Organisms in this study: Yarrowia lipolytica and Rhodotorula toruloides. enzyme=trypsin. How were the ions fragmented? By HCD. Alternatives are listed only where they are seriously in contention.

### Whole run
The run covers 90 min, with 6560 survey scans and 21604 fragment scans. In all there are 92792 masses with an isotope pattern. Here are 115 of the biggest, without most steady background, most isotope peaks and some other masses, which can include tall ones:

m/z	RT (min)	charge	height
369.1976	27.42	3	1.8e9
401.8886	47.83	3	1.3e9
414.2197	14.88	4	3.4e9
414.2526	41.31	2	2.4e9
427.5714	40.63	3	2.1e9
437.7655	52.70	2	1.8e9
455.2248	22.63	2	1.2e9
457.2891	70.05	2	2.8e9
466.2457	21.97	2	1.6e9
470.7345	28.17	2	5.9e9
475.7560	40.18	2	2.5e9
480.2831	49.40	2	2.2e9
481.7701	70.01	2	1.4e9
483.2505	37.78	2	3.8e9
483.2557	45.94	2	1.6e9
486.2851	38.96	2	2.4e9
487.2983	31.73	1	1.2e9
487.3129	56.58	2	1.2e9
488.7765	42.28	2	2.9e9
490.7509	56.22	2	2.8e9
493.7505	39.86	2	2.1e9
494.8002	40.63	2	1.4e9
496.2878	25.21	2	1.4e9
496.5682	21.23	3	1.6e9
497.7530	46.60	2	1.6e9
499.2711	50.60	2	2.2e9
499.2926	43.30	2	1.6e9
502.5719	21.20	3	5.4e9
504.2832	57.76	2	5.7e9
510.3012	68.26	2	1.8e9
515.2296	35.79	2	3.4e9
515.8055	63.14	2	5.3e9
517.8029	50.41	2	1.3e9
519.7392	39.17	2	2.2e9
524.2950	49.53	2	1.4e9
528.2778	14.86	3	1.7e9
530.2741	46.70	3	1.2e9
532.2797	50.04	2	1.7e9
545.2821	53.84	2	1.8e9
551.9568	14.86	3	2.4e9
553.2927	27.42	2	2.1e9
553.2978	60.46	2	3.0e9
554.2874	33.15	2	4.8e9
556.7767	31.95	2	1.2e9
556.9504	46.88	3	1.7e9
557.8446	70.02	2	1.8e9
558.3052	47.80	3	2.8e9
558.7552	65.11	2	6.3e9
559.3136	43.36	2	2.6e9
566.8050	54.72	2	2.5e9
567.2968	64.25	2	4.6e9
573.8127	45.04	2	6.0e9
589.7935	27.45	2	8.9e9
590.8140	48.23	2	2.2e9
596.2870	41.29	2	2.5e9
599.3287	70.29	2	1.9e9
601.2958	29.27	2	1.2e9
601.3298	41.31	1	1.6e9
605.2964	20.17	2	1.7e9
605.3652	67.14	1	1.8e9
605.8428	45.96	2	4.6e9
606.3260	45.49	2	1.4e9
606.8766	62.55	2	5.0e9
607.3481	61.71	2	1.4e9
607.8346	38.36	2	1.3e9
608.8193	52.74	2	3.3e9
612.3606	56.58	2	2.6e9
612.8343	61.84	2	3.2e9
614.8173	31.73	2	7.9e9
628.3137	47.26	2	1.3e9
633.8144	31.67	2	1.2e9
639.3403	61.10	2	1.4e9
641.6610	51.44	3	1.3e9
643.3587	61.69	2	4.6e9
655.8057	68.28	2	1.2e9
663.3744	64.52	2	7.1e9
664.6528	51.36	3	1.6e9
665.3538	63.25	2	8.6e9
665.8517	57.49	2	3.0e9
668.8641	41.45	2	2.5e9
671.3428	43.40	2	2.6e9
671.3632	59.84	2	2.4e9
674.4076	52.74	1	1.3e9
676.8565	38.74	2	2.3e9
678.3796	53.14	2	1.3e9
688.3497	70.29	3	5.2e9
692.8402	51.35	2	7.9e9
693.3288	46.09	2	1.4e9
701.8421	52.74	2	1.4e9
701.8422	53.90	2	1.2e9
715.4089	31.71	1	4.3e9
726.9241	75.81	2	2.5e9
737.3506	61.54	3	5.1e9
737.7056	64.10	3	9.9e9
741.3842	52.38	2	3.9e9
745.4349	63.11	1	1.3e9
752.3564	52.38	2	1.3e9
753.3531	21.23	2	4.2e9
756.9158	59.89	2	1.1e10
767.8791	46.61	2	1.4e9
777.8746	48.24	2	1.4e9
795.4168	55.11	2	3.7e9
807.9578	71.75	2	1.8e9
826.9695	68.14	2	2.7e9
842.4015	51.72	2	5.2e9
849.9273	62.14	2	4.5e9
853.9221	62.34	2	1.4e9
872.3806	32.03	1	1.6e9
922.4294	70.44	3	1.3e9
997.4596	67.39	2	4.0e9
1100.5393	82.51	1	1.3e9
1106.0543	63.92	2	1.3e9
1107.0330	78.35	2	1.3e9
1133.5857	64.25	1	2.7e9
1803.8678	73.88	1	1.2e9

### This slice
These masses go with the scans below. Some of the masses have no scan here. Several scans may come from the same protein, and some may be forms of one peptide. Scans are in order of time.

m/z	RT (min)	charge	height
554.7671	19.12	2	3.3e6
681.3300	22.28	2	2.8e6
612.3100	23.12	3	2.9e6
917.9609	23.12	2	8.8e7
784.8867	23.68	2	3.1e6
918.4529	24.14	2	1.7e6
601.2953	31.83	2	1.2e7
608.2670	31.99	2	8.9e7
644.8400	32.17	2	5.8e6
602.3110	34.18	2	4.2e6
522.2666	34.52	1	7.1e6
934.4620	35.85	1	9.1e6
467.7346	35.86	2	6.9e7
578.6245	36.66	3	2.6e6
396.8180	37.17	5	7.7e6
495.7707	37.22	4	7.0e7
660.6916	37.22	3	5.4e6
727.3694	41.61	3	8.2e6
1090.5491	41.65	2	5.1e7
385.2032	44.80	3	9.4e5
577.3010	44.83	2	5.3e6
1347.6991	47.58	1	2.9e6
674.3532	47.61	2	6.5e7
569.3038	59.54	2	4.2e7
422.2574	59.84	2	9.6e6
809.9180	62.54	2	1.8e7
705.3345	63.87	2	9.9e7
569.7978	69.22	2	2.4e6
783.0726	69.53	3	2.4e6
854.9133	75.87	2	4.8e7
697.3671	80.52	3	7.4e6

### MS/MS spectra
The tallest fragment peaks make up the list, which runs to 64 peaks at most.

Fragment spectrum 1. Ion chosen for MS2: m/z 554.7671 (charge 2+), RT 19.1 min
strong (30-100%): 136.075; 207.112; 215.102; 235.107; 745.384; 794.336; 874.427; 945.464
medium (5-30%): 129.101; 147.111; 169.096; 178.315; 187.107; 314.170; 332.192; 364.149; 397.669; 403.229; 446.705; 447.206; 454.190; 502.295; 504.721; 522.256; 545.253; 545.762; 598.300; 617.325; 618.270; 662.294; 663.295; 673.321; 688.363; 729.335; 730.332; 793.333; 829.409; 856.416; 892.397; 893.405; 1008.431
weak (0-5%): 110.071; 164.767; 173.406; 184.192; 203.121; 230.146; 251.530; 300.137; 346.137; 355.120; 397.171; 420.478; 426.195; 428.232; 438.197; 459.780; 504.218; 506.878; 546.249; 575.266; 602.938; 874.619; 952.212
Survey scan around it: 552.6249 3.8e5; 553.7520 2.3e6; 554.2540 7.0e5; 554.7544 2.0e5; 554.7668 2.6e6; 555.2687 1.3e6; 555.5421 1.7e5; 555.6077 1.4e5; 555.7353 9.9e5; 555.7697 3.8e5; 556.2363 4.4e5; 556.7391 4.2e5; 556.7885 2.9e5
Best candidate: YAEGADVAGQK [confident]
Ions assigned: 129.101 is y1-H2O, 136.075 is imm. Y, 147.111 is y1, 187.107 is int. DV-CO, 207.112 is a2, 215.102 is int. DV, 235.107 is b2, 332.192 is y3, 346.137 is b3-H2O, 364.149 is b3, 403.229 is y4, 502.295 is y5, 545.762 is precursor-H2O 2+, 546.249 is precursor-NH3 2+, 617.325 is y6, 688.363 is y7, 745.384 is y8, 856.416 is y9-H2O, 874.427 is y9, 945.464 is y10

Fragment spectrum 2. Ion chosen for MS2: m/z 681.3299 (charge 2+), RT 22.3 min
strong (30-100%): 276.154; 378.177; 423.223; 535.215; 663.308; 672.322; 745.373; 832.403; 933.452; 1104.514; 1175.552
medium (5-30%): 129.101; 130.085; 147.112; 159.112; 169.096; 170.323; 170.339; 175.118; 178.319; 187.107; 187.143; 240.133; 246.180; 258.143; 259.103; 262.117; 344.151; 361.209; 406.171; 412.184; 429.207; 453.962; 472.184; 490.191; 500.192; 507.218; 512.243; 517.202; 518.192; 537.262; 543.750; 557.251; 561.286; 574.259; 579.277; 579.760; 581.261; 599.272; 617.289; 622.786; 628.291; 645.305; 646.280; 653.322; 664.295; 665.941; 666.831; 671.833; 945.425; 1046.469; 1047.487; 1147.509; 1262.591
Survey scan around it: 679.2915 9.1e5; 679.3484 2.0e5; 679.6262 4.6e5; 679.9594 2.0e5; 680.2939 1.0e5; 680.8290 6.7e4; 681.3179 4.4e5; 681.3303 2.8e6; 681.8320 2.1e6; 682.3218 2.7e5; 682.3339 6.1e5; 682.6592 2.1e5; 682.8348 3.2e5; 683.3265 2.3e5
Best candidate: VSAGNTSPSAEDVK [confident]
Ions assigned: 129.101 is y1-H2O, 130.085 is y1-NH3, 147.112 is y1, 159.112 is a2, 169.096 is b2-H2O, 187.107 is b2, 240.133 is b3-H2O, 246.180 is y2, 258.143 is b3, 361.209 is y3, 412.184 is b5-NH3, 429.207 is b5, 512.243 is b6-H2O, 543.750 is y11-H2O 2+, 561.286 is y5, 579.277 is y12-H2O 2+, 579.760 is y12-NH3 2+, 599.272 is b7-H2O, 617.289 is b7, 622.786 is y13-H2O 2+, 672.322 is precursor-H2O 2+, 745.373 is y7, 832.403 is y8, 933.452 is y9, 1047.487 is y10, 1104.514 is y11, 1175.552 is y12, 1262.591 is y13

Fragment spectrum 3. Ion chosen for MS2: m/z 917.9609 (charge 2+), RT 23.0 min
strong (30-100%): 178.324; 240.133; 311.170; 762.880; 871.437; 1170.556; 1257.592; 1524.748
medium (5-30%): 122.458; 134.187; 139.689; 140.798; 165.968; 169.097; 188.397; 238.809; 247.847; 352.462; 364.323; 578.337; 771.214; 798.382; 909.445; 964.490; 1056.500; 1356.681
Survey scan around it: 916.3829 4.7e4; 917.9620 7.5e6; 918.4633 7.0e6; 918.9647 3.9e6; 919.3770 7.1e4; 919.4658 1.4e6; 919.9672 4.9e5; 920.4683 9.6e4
Best candidate: APAAPAVSNGQPQSQQQR [fairly confident]
Ions assigned: 169.097 is b2, 240.133 is b3, 311.170 is b4, 578.337 is b7, 762.880 is y14 2+, 798.382 is y15 2+, 871.437 is y7, 909.445 is precursor-NH3 2+, 964.490 is b11, 1056.500 is y9, 1170.556 is y10, 1257.592 is y11, 1356.681 is y12, 1524.748 is y14

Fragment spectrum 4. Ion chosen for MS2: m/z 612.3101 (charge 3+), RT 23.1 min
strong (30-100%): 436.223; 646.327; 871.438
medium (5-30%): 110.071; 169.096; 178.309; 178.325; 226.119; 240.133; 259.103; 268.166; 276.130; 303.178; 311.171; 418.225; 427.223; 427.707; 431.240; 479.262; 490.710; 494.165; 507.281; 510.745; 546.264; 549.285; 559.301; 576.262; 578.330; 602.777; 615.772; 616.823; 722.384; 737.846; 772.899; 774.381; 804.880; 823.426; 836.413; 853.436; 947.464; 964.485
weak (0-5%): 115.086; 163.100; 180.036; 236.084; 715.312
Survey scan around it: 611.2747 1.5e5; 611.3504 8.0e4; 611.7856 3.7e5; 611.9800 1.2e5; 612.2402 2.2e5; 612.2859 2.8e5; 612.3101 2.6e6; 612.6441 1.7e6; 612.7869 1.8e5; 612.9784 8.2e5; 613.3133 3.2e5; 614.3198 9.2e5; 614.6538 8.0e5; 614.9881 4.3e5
Same neutral mass as scan 3, at another charge and at about the same time. The peaks in common include that scan's b2, b3, b4, b7, b11 and y7.
Best candidate: APAAPAVSNGQPQSQQQR [confident]
Ions assigned: 169.096 is b2, 226.119 is int. QP, 240.133 is b3, 259.103 is int. SNG, 268.166 is int. PAV, 303.178 is y2, 311.171 is b4, 427.223 is y7-H2O 2+, 427.707 is y7-NH3 2+, 431.240 is y3, 436.223 is y7 2+, 479.262 is b6, 559.301 is y4, 578.330 is b7, 646.327 is y5, 774.381 is y6, 836.413 is b10, 853.436 is y7-H2O, 871.438 is y7, 947.464 is b11-NH3, 964.485 is b11

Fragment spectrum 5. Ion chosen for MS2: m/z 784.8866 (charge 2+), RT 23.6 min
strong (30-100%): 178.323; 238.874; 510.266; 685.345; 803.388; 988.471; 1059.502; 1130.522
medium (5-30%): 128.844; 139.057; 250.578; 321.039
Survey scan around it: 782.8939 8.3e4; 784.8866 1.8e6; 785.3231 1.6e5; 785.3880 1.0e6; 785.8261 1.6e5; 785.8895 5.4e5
Best candidate: GAAPAAAAGGAAAGGAAEEK [fairly confident]
Ions assigned: 510.266 is b7, 685.345 is y17 2+, 803.388 is y9, 988.471 is y12, 1059.502 is y13, 1130.522 is y14

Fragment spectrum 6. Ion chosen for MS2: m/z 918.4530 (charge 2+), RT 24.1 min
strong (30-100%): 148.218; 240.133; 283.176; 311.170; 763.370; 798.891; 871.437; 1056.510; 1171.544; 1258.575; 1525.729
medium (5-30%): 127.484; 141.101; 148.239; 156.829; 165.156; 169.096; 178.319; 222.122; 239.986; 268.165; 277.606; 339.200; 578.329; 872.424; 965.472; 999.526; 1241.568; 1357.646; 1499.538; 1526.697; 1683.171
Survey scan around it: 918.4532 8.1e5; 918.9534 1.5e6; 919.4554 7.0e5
Relative to scan 4, this peptide measures about 0.98 Da heavier. Shared peaks include that scan's b2, b3, b4, b7 and y7. Shifted by that mass: scan 4's b11 to 965.472.
Best candidate: APAAPAVSN(deam)GQPQSQQQR [fairly confident]
Ions assigned: 141.101 is a2, 169.096 is b2, 222.122 is b3-H2O, 240.133 is b3, 268.165 is int. PAV, 283.176 is a4, 311.170 is b4, 339.200 is int. APAV, 578.329 is b7, 763.370 is y14 2+, 798.891 is y15 2+, 871.437 is y7, 965.472 is b11, 1056.510 is y9, 1171.544 is y10, 1258.575 is y11, 1357.646 is y12, 1525.729 is y14

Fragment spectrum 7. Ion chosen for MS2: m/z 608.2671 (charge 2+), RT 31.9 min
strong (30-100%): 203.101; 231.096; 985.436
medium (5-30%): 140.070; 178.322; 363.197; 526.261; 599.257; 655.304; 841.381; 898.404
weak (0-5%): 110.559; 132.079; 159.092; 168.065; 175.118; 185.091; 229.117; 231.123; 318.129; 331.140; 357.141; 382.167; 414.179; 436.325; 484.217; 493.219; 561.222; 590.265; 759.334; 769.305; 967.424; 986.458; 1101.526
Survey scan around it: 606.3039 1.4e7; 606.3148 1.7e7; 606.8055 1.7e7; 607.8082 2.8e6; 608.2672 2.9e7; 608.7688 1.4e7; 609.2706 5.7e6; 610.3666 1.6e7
Best candidate: TESGWEYSTR [confident]
Ions assigned: 159.092 is imm. W, 175.118 is y1, 203.101 is a2, 231.096 is b2, 318.129 is b3, 331.140 is int. SGW, 357.141 is b4-H2O, 363.197 is y3, 484.217 is y8-H2O 2+, 493.219 is y8 2+, 526.261 is y4, 599.257 is precursor-H2O 2+, 655.304 is y5, 841.381 is y6, 898.404 is y7, 967.424 is y8-H2O, 985.436 is y8

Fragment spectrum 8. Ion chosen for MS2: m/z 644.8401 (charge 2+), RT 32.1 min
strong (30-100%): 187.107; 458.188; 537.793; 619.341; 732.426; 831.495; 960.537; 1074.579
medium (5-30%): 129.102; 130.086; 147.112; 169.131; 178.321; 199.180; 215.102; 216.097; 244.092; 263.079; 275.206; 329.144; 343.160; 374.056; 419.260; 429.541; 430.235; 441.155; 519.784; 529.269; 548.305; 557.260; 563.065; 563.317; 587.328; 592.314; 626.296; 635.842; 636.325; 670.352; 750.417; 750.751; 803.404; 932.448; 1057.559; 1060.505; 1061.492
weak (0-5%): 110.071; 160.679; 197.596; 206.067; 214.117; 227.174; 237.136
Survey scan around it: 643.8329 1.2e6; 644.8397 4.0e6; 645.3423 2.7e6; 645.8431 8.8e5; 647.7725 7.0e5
Best candidate: DVNEVIAEGSKK [confident]
Ions assigned: 129.102 is y1-H2O, 130.086 is y1-NH3, 147.112 is y1, 187.107 is a2, 214.117 is int. VN, 215.102 is b2, 216.097 is int. NE-CO, 244.092 is int. NE, 275.206 is y2, 329.144 is b3, 343.160 is int. VNE, 419.260 is y4, 458.188 is b4, 537.793 is y10 2+, 548.305 is y5, 557.260 is b5, 587.328 is y11 2+, 619.341 is y6, 635.842 is precursor-H2O 2+, 636.325 is precursor-NH3 2+, 732.426 is y7, 831.495 is y8, 960.537 is y9, 1057.559 is y10-NH3, 1074.579 is y10

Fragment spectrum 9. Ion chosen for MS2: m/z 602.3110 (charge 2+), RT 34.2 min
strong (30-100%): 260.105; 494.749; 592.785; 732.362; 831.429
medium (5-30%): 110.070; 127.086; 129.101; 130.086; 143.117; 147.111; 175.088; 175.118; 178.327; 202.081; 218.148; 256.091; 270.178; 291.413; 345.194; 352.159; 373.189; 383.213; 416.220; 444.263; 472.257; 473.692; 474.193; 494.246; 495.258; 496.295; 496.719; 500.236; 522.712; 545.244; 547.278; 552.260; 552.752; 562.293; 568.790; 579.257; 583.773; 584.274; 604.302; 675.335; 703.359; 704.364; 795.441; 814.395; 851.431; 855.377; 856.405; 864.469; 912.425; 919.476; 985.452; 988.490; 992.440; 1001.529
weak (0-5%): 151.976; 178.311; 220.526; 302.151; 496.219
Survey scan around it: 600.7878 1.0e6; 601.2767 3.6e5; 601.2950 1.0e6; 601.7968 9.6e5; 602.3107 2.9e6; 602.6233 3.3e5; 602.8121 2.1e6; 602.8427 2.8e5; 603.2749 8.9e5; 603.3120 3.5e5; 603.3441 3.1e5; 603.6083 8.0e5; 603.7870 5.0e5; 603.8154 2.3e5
Best candidate: AMGLVGAGTNNAK [confident]
Ions assigned: 129.101 is y1-H2O, 130.086 is y1-NH3, 147.111 is y1, 175.088 is a2, 218.148 is y2, 260.105 is b3, 270.178 is int. GLV, 302.151 is int. MGL, 345.194 is a4, 373.189 is b4, 416.220 is y9 2+, 444.263 is a5, 472.257 is b5, 547.278 is y5, 604.302 is y6, 675.335 is y7, 732.362 is y8, 814.395 is y9-NH3, 831.429 is y9, 1001.529 is y11

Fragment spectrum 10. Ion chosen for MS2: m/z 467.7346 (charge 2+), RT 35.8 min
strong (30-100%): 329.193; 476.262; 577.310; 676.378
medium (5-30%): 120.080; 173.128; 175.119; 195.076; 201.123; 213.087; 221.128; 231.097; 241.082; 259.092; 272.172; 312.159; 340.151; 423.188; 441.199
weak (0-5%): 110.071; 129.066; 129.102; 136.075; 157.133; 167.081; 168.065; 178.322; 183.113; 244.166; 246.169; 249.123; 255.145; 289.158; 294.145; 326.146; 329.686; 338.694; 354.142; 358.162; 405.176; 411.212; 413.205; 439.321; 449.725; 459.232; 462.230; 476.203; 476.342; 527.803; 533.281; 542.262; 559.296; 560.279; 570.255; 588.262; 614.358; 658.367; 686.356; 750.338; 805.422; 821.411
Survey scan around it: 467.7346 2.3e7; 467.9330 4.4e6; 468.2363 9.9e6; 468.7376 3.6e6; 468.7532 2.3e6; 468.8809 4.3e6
Best candidate: EEVTFGPR [confident]
Ions assigned: 120.080 is imm. F, 173.128 is int. VT-CO, 175.119 is y1, 183.113 is int. VT-H2O, 201.123 is int. VT, 221.128 is int. TF-CO, 231.097 is a2, 241.082 is b2-H2O, 249.123 is int. TF, 255.145 is y2-NH3, 259.092 is b2, 272.172 is y2, 289.158 is y5 2+, 329.193 is y3, 329.686 is y6-H2O 2+, 338.694 is y6 2+, 340.151 is b3-H2O, 358.162 is b3, 441.199 is b4-H2O, 459.232 is y4-NH3, 476.262 is y4, 559.296 is y5-H2O, 560.279 is y5-NH3, 577.310 is y5, 588.262 is b5-H2O, 658.367 is y6-H2O, 676.378 is y6, 805.422 is y7

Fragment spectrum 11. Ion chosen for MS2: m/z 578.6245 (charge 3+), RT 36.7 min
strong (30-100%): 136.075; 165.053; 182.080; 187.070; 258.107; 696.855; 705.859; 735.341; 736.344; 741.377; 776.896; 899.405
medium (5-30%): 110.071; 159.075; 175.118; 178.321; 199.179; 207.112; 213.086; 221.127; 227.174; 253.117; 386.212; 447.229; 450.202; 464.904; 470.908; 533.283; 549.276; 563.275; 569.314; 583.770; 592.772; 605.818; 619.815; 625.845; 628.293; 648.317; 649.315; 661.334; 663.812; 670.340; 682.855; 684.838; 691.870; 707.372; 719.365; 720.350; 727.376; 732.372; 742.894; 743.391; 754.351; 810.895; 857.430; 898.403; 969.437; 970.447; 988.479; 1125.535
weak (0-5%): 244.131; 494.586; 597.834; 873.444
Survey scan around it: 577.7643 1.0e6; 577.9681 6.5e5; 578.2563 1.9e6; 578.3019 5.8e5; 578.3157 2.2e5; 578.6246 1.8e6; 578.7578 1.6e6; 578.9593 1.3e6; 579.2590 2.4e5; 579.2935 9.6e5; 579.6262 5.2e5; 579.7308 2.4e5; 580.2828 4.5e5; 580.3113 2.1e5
Best candidate: ILETHAHADHLTAAAY [confident]
Ions assigned: 110.071 is imm. H, 136.075 is imm. Y, 159.075 is int. AD-CO, 182.080 is y1, 187.070 is int. AD, 199.179 is a2, 227.174 is b2, 244.131 is int. TAA, 253.117 is y2, 563.275 is b10 2+, 619.815 is b11 2+, 661.334 is b12-H2O 2+, 670.340 is b12 2+, 696.855 is b13-H2O 2+, 705.859 is b13 2+, 732.372 is b14-H2O 2+, 741.377 is b14 2+, 754.351 is y14 2+, 776.896 is b15 2+, 810.895 is y15 2+, 873.444 is b8, 988.479 is b9, 1125.535 is b10

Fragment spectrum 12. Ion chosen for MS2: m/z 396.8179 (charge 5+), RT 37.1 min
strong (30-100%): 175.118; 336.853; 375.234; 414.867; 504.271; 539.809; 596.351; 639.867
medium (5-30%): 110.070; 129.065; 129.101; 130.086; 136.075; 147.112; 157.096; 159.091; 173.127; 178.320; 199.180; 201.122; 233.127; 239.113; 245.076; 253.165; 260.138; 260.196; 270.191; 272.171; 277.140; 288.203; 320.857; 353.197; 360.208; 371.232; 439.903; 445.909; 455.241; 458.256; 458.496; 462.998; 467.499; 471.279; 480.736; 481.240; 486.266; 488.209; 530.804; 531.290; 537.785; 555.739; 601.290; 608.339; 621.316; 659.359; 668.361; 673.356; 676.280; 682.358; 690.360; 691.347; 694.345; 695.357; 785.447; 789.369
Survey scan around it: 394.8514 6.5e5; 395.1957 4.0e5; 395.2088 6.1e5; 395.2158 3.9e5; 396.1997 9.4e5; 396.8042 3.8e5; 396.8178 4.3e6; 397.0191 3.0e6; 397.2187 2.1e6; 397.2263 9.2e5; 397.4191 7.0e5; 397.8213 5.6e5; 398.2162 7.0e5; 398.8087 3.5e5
Best candidate: LRESDTSLHRPALESLR [confident]
Ions assigned: 110.070 is imm. H, 173.127 is int. SL-CO, 175.118 is y1, 201.122 is int. SL, 253.165 is b2-NH3, 270.191 is b2, 288.203 is y2, 360.208 is y9 3+, 375.234 is y3, 455.241 is b12 3+, 471.279 is y8 2+, 486.266 is b4, 488.209 is int. RESD, 504.271 is y4, 530.804 is y9-H2O 2+, 531.290 is y9-NH3 2+, 539.809 is y9 2+, 596.351 is y10 2+, 601.290 is b5, 639.867 is y11 2+, 673.356 is b12-H2O 2+, 682.358 is b12 2+, 785.447 is y7, 789.369 is b7

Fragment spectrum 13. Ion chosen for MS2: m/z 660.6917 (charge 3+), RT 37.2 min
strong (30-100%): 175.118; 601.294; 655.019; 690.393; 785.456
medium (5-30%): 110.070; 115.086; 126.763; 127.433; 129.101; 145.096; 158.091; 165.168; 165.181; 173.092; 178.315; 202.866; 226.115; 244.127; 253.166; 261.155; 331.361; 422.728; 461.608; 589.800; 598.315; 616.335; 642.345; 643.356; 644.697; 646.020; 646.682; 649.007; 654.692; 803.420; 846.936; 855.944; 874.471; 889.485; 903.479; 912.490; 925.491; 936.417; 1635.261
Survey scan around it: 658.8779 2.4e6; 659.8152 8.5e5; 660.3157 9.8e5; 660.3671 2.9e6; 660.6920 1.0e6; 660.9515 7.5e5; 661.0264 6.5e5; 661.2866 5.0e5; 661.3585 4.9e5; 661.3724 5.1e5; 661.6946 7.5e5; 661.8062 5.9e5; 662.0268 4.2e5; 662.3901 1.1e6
The same neutral mass as scan 12, in a different charge state and at about the same time. Shared peaks include that scan's b5, y1 and y7.
Best candidate: LRESDTSLHRPALESLR [fairly confident]
Ions assigned: 110.070 is imm. H, 158.091 is y1-NH3, 175.118 is y1, 244.127 is y4-NH3 2+, 253.166 is b2-NH3, 589.800 is b10-NH3 2+, 598.315 is b10 2+, 601.294 is b5, 654.692 is precursor-H2O 3+, 655.019 is precursor-NH3 3+, 690.393 is y12 2+, 785.456 is y7, 803.420 is b14 2+, 846.936 is b15 2+, 855.944 is y15 2+, 903.479 is b16 2+

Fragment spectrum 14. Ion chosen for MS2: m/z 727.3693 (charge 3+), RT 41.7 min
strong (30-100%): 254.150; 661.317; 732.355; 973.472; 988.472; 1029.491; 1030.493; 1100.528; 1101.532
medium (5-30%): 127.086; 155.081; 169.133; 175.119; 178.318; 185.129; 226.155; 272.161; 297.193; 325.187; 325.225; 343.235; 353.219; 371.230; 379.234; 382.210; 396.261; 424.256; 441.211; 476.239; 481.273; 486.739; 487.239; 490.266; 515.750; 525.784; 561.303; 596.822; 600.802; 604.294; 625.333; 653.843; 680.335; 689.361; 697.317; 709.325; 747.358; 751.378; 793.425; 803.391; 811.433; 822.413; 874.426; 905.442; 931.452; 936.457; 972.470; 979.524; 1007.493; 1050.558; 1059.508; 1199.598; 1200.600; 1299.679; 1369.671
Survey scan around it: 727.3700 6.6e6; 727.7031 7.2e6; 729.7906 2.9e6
Relative to scan 5, the neutral mass is about 611.33 Da heavier. Shared peaks include scan 5's y9, y12 and y13.
Best candidate: LASVPSGGAAPAAAAGGAAAGGAAEEK [confident]
Ions assigned: 185.129 is b2, 254.150 is b3-H2O, 272.161 is b3, 343.235 is a4, 353.219 is b4-H2O, 371.230 is b4, 382.210 is int. PAAAA, 441.211 is int. PSGGAA, 476.239 is y4, 604.294 is y6, 661.317 is y7, 732.355 is y8, 793.425 is b10-H2O, 803.391 is y9, 811.433 is b10, 874.426 is y10, 905.442 is y23 2+, 931.452 is y11, 979.524 is b12, 988.472 is y12, 1050.558 is b13, 1059.508 is y13, 1369.671 is y17

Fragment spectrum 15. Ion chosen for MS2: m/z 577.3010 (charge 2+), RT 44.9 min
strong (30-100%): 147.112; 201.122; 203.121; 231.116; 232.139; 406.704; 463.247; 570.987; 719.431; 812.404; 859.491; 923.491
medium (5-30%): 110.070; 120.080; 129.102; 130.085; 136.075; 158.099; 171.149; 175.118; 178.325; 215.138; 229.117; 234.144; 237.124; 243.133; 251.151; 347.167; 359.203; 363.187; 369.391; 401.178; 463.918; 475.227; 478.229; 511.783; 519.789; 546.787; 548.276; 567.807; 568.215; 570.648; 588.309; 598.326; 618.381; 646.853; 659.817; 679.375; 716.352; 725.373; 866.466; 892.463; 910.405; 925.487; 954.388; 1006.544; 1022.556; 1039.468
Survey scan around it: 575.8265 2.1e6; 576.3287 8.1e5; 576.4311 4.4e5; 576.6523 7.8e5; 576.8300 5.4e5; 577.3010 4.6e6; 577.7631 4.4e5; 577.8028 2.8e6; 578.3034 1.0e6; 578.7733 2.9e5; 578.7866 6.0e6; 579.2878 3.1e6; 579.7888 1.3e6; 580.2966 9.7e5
Best candidate: MVGM(ox)TGLTLSK [confident]
Ions assigned: 129.102 is y1-H2O, 130.085 is y1-NH3, 147.112 is y1, 203.121 is a2, 231.116 is b2, 234.144 is y2, 511.783 is y10 2+, 618.381 is y6, 719.431 is y7, 859.491 is y9-CH4SO, 866.466 is y8, 923.491 is y9, 1022.556 is y10

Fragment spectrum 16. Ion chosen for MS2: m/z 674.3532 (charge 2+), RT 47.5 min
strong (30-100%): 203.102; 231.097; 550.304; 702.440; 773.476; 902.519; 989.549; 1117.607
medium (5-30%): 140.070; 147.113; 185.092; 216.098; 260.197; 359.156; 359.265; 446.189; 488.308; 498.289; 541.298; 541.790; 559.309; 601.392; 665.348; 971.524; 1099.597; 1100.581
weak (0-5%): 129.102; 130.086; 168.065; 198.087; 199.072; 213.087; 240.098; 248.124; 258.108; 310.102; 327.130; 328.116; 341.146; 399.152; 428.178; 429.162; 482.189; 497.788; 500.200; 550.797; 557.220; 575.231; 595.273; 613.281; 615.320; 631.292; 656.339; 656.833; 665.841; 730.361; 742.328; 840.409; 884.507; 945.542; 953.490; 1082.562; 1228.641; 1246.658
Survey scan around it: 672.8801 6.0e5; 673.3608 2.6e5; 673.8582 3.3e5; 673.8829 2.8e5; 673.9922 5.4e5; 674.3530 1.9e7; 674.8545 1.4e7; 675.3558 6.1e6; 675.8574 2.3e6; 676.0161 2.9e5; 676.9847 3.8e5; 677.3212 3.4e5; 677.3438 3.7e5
Best candidate: TEQSEATIEVLK [confident]
Ions assigned: 129.102 is y1-H2O, 130.086 is y1-NH3, 147.113 is y1, 198.087 is int. QS-H2O, 203.102 is a2, 213.087 is b2-H2O, 216.098 is int. QS, 231.097 is b2, 240.098 is int. EQ-H2O, 258.108 is int. EQ, 260.197 is y2, 341.146 is b3-H2O, 359.156 is b3, 359.265 is y3, 428.178 is b4-H2O, 429.162 is b4-NH3, 446.189 is b4, 488.308 is y4, 550.304 is y10-H2O 2+, 550.797 is y10-NH3 2+, 557.220 is b5-H2O, 559.309 is y10 2+, 575.231 is b5, 601.392 is y5, 615.320 is y11-NH3 2+, 665.348 is precursor-H2O 2+, 665.841 is precursor-NH3 2+, 702.440 is y6, 773.476 is y7, 884.507 is y8-H2O, 902.519 is y8, 989.549 is y9, 1099.597 is y10-H2O, 1100.581 is y10-NH3, 1117.607 is y10, 1228.641 is y11-H2O, 1246.658 is y11

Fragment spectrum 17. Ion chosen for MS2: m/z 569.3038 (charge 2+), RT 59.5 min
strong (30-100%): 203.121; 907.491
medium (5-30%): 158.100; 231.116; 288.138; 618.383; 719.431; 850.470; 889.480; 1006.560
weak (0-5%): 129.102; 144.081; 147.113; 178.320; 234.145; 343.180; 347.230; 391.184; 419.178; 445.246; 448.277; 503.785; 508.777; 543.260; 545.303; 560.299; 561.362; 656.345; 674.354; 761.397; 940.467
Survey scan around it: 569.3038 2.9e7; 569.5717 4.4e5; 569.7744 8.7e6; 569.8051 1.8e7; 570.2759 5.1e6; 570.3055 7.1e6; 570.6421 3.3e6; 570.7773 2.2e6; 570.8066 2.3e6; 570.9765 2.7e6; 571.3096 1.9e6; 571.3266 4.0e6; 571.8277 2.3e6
Relative to scan 15, this peptide measures about 15.99 Da lighter. The peaks in common include scan 15's b2, y1, y2, y6 and y7. Moved by the same mass, divided by the ion's charge: that scan's y8 to 850.470, y9 to 907.491, y10 to 1006.560, y10 2+ to 503.785.
Best candidate: MVGMTGLTLSK [confident]
Ions assigned: 129.102 is y1-H2O, 147.113 is y1, 203.121 is a2, 231.116 is b2, 234.145 is y2, 288.138 is b3, 347.230 is y3, 391.184 is a4, 419.178 is b4, 445.246 is y9-H2O 2+, 448.277 is y4, 503.785 is y10 2+, 560.299 is precursor-H2O 2+, 561.362 is y5, 618.383 is y6, 719.431 is y7, 850.470 is y8, 889.480 is y9-H2O, 907.491 is y9, 1006.560 is y10

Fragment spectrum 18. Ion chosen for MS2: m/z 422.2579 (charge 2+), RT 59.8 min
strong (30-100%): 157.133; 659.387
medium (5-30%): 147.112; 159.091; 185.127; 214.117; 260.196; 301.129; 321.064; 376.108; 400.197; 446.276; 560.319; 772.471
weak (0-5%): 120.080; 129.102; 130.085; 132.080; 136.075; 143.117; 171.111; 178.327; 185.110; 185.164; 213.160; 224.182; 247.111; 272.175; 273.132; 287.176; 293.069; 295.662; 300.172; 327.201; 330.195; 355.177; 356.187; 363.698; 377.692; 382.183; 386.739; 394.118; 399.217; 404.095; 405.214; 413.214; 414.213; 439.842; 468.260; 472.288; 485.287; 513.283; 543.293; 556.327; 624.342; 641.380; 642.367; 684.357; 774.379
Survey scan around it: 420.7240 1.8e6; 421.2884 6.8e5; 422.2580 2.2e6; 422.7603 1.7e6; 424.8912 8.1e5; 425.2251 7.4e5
Best candidate: ALVNWIK [fairly confident]
Ions assigned: 129.102 is y1-H2O, 130.085 is y1-NH3, 147.112 is y1, 157.133 is a2, 159.091 is imm. W, 185.127 is b2, 185.164 is int. LV-CO, 213.160 is int. LV, 214.117 is int. VN, 260.196 is y2, 272.175 is int. WI-CO, 273.132 is int. NW-CO, 300.172 is int. WI, 301.129 is int. NW, 327.201 is int. LVN, 330.195 is y5 2+, 386.739 is y6 2+, 400.197 is int. VNW, 414.213 is int. NWI, 446.276 is y3, 513.283 is int. LVNW, 543.293 is y4-NH3, 560.319 is y4, 642.367 is y5-NH3, 659.387 is y5, 772.471 is y6

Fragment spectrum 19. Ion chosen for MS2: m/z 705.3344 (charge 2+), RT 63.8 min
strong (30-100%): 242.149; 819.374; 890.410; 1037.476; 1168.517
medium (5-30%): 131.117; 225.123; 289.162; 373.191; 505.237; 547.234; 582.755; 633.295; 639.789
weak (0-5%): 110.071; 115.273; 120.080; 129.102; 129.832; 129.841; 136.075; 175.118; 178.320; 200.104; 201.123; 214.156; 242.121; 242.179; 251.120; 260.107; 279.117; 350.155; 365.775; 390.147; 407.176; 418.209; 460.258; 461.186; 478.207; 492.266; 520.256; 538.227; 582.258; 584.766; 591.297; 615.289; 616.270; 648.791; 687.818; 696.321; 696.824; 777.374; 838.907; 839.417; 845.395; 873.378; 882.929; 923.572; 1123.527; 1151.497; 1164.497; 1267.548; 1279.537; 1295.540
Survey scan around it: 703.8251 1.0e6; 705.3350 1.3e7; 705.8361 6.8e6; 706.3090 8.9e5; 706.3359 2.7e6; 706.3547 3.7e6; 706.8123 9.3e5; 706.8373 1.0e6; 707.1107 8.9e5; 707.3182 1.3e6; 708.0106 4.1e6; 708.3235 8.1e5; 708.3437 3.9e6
Best candidate: LQMFAWQSENR [confident]
Ions assigned: 120.080 is imm. F, 175.118 is y1, 214.156 is a2, 225.123 is b2-NH3, 242.149 is b2, 251.120 is int. MF-CO, 260.107 is int. QM, 279.117 is int. MF, 289.162 is y2, 350.155 is int. MFA, 373.191 is b3, 407.176 is int. QMF, 418.209 is y3, 492.266 is a4, 505.237 is y4, 520.256 is b4, 584.766 is y9 2+, 591.297 is b5, 615.289 is y5-H2O, 616.270 is y5-NH3, 633.295 is y5, 639.789 is y10-H2O 2+, 648.791 is y10 2+, 696.321 is precursor-H2O 2+, 696.824 is precursor-NH3 2+, 777.374 is b6, 819.374 is y6, 873.378 is y7-NH3, 890.410 is y7, 1037.476 is y8, 1151.497 is y9-NH3, 1168.517 is y9, 1279.537 is y10-NH3

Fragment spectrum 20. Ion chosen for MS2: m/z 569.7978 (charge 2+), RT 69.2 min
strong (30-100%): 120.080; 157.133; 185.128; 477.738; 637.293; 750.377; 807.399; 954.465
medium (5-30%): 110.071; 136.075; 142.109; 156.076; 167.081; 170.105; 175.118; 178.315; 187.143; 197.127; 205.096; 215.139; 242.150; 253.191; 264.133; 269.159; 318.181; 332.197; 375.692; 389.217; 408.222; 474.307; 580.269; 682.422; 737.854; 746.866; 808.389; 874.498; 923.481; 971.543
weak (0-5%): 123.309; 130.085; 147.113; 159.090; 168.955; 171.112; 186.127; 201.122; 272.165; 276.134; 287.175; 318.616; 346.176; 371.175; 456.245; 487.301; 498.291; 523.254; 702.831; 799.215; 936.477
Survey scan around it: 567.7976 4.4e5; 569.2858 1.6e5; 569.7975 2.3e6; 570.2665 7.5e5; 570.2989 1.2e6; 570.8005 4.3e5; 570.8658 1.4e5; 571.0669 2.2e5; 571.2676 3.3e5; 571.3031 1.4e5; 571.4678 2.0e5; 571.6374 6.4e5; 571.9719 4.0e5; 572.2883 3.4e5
Best candidate: ALFGLGGDNFK [confident]
Ions assigned: 120.080 is imm. F, 130.085 is y1-NH3, 147.113 is y1, 157.133 is a2, 171.112 is int. GL, 185.128 is b2, 205.096 is int. FG, 318.181 is int. LFG, 332.197 is b3, 375.692 is y7 2+, 389.217 is b4, 408.222 is y3, 477.738 is y9 2+, 523.254 is y4, 580.269 is y5, 637.293 is y6, 750.377 is y7, 807.399 is y8, 954.465 is y9

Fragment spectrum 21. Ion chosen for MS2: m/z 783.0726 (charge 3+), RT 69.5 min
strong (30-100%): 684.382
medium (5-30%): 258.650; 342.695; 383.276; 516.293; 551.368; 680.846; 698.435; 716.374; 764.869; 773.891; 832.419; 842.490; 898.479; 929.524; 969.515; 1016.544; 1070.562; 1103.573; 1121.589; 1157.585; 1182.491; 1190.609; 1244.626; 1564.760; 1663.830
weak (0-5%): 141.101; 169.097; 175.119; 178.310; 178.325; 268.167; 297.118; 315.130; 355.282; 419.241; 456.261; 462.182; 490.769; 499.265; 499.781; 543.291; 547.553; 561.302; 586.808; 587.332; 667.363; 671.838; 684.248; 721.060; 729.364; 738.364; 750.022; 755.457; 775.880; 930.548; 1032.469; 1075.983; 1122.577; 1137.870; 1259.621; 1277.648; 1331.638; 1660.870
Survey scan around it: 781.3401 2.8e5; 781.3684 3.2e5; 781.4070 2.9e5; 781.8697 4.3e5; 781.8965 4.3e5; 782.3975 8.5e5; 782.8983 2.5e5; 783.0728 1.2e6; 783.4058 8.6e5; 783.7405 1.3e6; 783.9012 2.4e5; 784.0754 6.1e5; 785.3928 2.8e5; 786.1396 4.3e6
Best candidate: RLIPAFGSSSSSSTADVPAPPFR [confident]
Ions assigned: 141.101 is int. PA-CO, 169.097 is int. PA, 175.119 is y1, 258.650 is y4 2+, 268.167 is int. VPA, 342.695 is y6 2+, 355.282 is a3, 383.276 is b3, 419.241 is y3, 456.261 is b9-H2O 2+, 499.265 is y4-NH3, 516.293 is y4, 543.291 is b11-H2O 2+, 551.368 is b5, 586.808 is b12-H2O 2+, 587.332 is y5, 680.846 is b14-H2O 2+, 684.382 is y6, 698.435 is b6, 755.457 is b7, 832.419 is b17 2+, 842.490 is b8, 898.479 is y8, 929.524 is b9, 969.515 is y9, 1016.544 is b10, 1070.562 is y10, 1157.585 is y11, 1190.609 is b12, 1244.626 is y12, 1277.648 is b13, 1564.760 is b16, 1663.830 is b17

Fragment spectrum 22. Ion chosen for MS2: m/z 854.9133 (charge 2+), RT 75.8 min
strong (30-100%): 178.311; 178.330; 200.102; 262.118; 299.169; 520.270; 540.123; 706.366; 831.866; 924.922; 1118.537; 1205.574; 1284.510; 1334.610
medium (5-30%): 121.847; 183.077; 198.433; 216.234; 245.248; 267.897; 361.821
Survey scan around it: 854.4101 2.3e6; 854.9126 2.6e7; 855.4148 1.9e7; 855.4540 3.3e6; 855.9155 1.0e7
Best candidate: GFGLESC(nem)ALSVTNTGK [fairly confident]
Ions assigned: 262.118 is b3, 520.270 is y5, 706.366 is y7, 1118.537 is y10, 1205.574 is y11, 1334.610 is y12

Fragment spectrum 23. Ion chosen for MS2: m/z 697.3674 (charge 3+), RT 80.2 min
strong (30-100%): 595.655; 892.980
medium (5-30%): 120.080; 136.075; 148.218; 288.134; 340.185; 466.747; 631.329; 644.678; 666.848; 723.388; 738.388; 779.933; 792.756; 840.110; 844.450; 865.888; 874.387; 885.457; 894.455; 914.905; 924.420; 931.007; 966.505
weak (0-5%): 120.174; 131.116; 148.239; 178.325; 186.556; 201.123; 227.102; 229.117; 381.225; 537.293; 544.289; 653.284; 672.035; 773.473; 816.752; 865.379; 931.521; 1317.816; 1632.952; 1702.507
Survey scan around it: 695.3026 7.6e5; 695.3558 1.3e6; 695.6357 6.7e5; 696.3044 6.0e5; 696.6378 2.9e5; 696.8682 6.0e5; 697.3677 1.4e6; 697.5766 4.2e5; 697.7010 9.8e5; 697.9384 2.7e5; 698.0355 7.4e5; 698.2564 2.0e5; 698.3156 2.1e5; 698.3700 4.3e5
Best candidate: ASFPEIIATLDTNRGDLTR [fairly confident]
Ions assigned: 120.080 is imm. F, 201.123 is int. LD-CO, 227.102 is int. PE, 229.117 is int. LD, 288.134 is b3-H2O, 340.185 is int. PEI, 466.747 is y8 2+, 595.655 is y16 3+, 631.329 is y11 2+, 644.678 is y17 3+, 666.848 is y12 2+, 723.388 is y13 2+, 779.933 is y14 2+, 844.450 is y15 2+, 892.980 is y16 2+, 966.505 is y17 2+

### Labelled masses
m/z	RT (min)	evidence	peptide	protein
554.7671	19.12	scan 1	YAEGADVAGQK	Pre-mRNA-splicing factor SLU7 (A0A2T0AEN5)
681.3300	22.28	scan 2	VSAGNTSPSAEDVK	60s Acidic ribosomal protein-domain containing protein (A0A0K3CKG0)
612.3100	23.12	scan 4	APAAPAVSNGQPQSQQQR	5'-3' exoribonuclease 1 (A0A2T0AIM4)
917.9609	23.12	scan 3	APAAPAVSNGQPQSQQQR	5'-3' exoribonuclease 1 (A0A2T0AIM4)
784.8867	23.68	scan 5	GAAPAAAAGGAAAGGAAEEK	60s Acidic ribosomal protein-domain containing protein (A0A0K3CKG0)
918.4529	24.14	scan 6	APAAPAVSN(deam)GQPQSQQQR	5'-3' exoribonuclease 1 (A0A2T0AIM4)
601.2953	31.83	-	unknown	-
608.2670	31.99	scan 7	TESGWEYSTR	5'-3' exoribonuclease 1 (A0A2T0AIM4)
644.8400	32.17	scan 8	DVNEVIAEGSKK	60s Acidic ribosomal protein-domain containing protein (A0A0K3CKG0)
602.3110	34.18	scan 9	AMGLVGAGTNNAK	26S proteasome regulatory subunit RPN1 (A0A0K3CM27)
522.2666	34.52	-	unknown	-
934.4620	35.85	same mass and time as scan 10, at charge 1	EEVTFGPR	5'-3' exoribonuclease 1 (A0A2T0AIM4)
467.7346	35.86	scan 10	EEVTFGPR	5'-3' exoribonuclease 1 (A0A2T0AIM4)
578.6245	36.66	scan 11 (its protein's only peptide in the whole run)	ILETHAHADHLTAAAY	Putative Metallo-beta-lactamase domain protein (A0A0K3C9J1) (rests on one peptide)
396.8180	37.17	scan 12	LRESDTSLHRPALESLR	26S proteasome regulatory subunit RPN1 (A0A0K3CM27)
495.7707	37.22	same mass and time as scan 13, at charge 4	LRESDTSLHRPALESLR	26S proteasome regulatory subunit RPN1 (A0A0K3CM27)
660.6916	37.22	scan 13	LRESDTSLHRPALESLR	26S proteasome regulatory subunit RPN1 (A0A0K3CM27)
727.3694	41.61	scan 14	LASVPSGGAAPAAAAGGAAAGGAAEEK	60s Acidic ribosomal protein-domain containing protein (A0A0K3CKG0)
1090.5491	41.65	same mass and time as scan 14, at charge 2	LASVPSGGAAPAAAAGGAAAGGAAEEK	60s Acidic ribosomal protein-domain containing protein (A0A0K3CKG0)
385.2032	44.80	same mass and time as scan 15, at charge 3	MVGM(ox)TGLTLSK	5'-3' exoribonuclease 1 (A0A2T0AIM4)
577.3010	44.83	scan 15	MVGM(ox)TGLTLSK	5'-3' exoribonuclease 1 (A0A2T0AIM4)
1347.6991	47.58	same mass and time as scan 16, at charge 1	TEQSEATIEVLK	26S proteasome regulatory subunit RPN1 (A0A0K3CM27)
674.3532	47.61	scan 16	TEQSEATIEVLK	26S proteasome regulatory subunit RPN1 (A0A0K3CM27)
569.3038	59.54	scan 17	MVGMTGLTLSK	5'-3' exoribonuclease 1 (A0A2T0AIM4)
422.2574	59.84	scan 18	ALVNWIK	5'-3' exoribonuclease 1 (A0A2T0AIM4)
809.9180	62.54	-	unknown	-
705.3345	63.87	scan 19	LQMFAWQSENR	Pre-mRNA-splicing factor SLU7 (A0A2T0AEN5)
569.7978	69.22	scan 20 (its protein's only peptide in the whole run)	ALFGLGGDNFK	FGENESH: predicted gene_12.56 protein (A0A0K3CNI9) (rests on one peptide)
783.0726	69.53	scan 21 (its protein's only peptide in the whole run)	RLIPAFGSSSSSSTADVPAPPFR	BZIP domain-containing protein (A0A2T0A8T0) (rests on one peptide)
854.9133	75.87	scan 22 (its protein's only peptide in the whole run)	GFGLESC(nem)ALSVTNTGK	Uncharacterized protein (A0A2T0ACH6) (rests on one peptide)
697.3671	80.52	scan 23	ASFPEIIATLDTNRGDLTR	5'-3' exoribonuclease 1 (A0A2T0AIM4)

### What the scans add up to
- Scans 1 and 19: 2 peptides of Pre-mRNA-splicing factor SLU7 (AAT19DRAFT_13474, A0A2T0AEN5). These scans cover residues 245-255 and 327-337 of its 575 residues.
- Scans 2, 5, 8 and 14: 4 peptides of 60s Acidic ribosomal protein-domain containing protein (FGENESH: predicted gene_9.127, A0A0K3CKG0). These scans cover residues 11-24 and 50-88 of its 110 residues.
- Scans 3, 4, 6, 7, 10, 15, 17, 18 and 23: 6 peptides of 5'-3' exoribonuclease 1 (AAT19DRAFT_8917, A0A2T0AIM4). These scans cover residues 191-198, 1022-1032, 1069-1078, 1088-1106, 1122-1128 and 1357-1374 of its 1489 residues.
- Scans 9, 12, 13 and 16: 3 peptides of 26S proteasome regulatory subunit RPN1 (FGENESH: predicted gene_10.198, A0A0K3CM27). These scans cover residues 63-79, 611-622 and 749-761 of its 940 residues.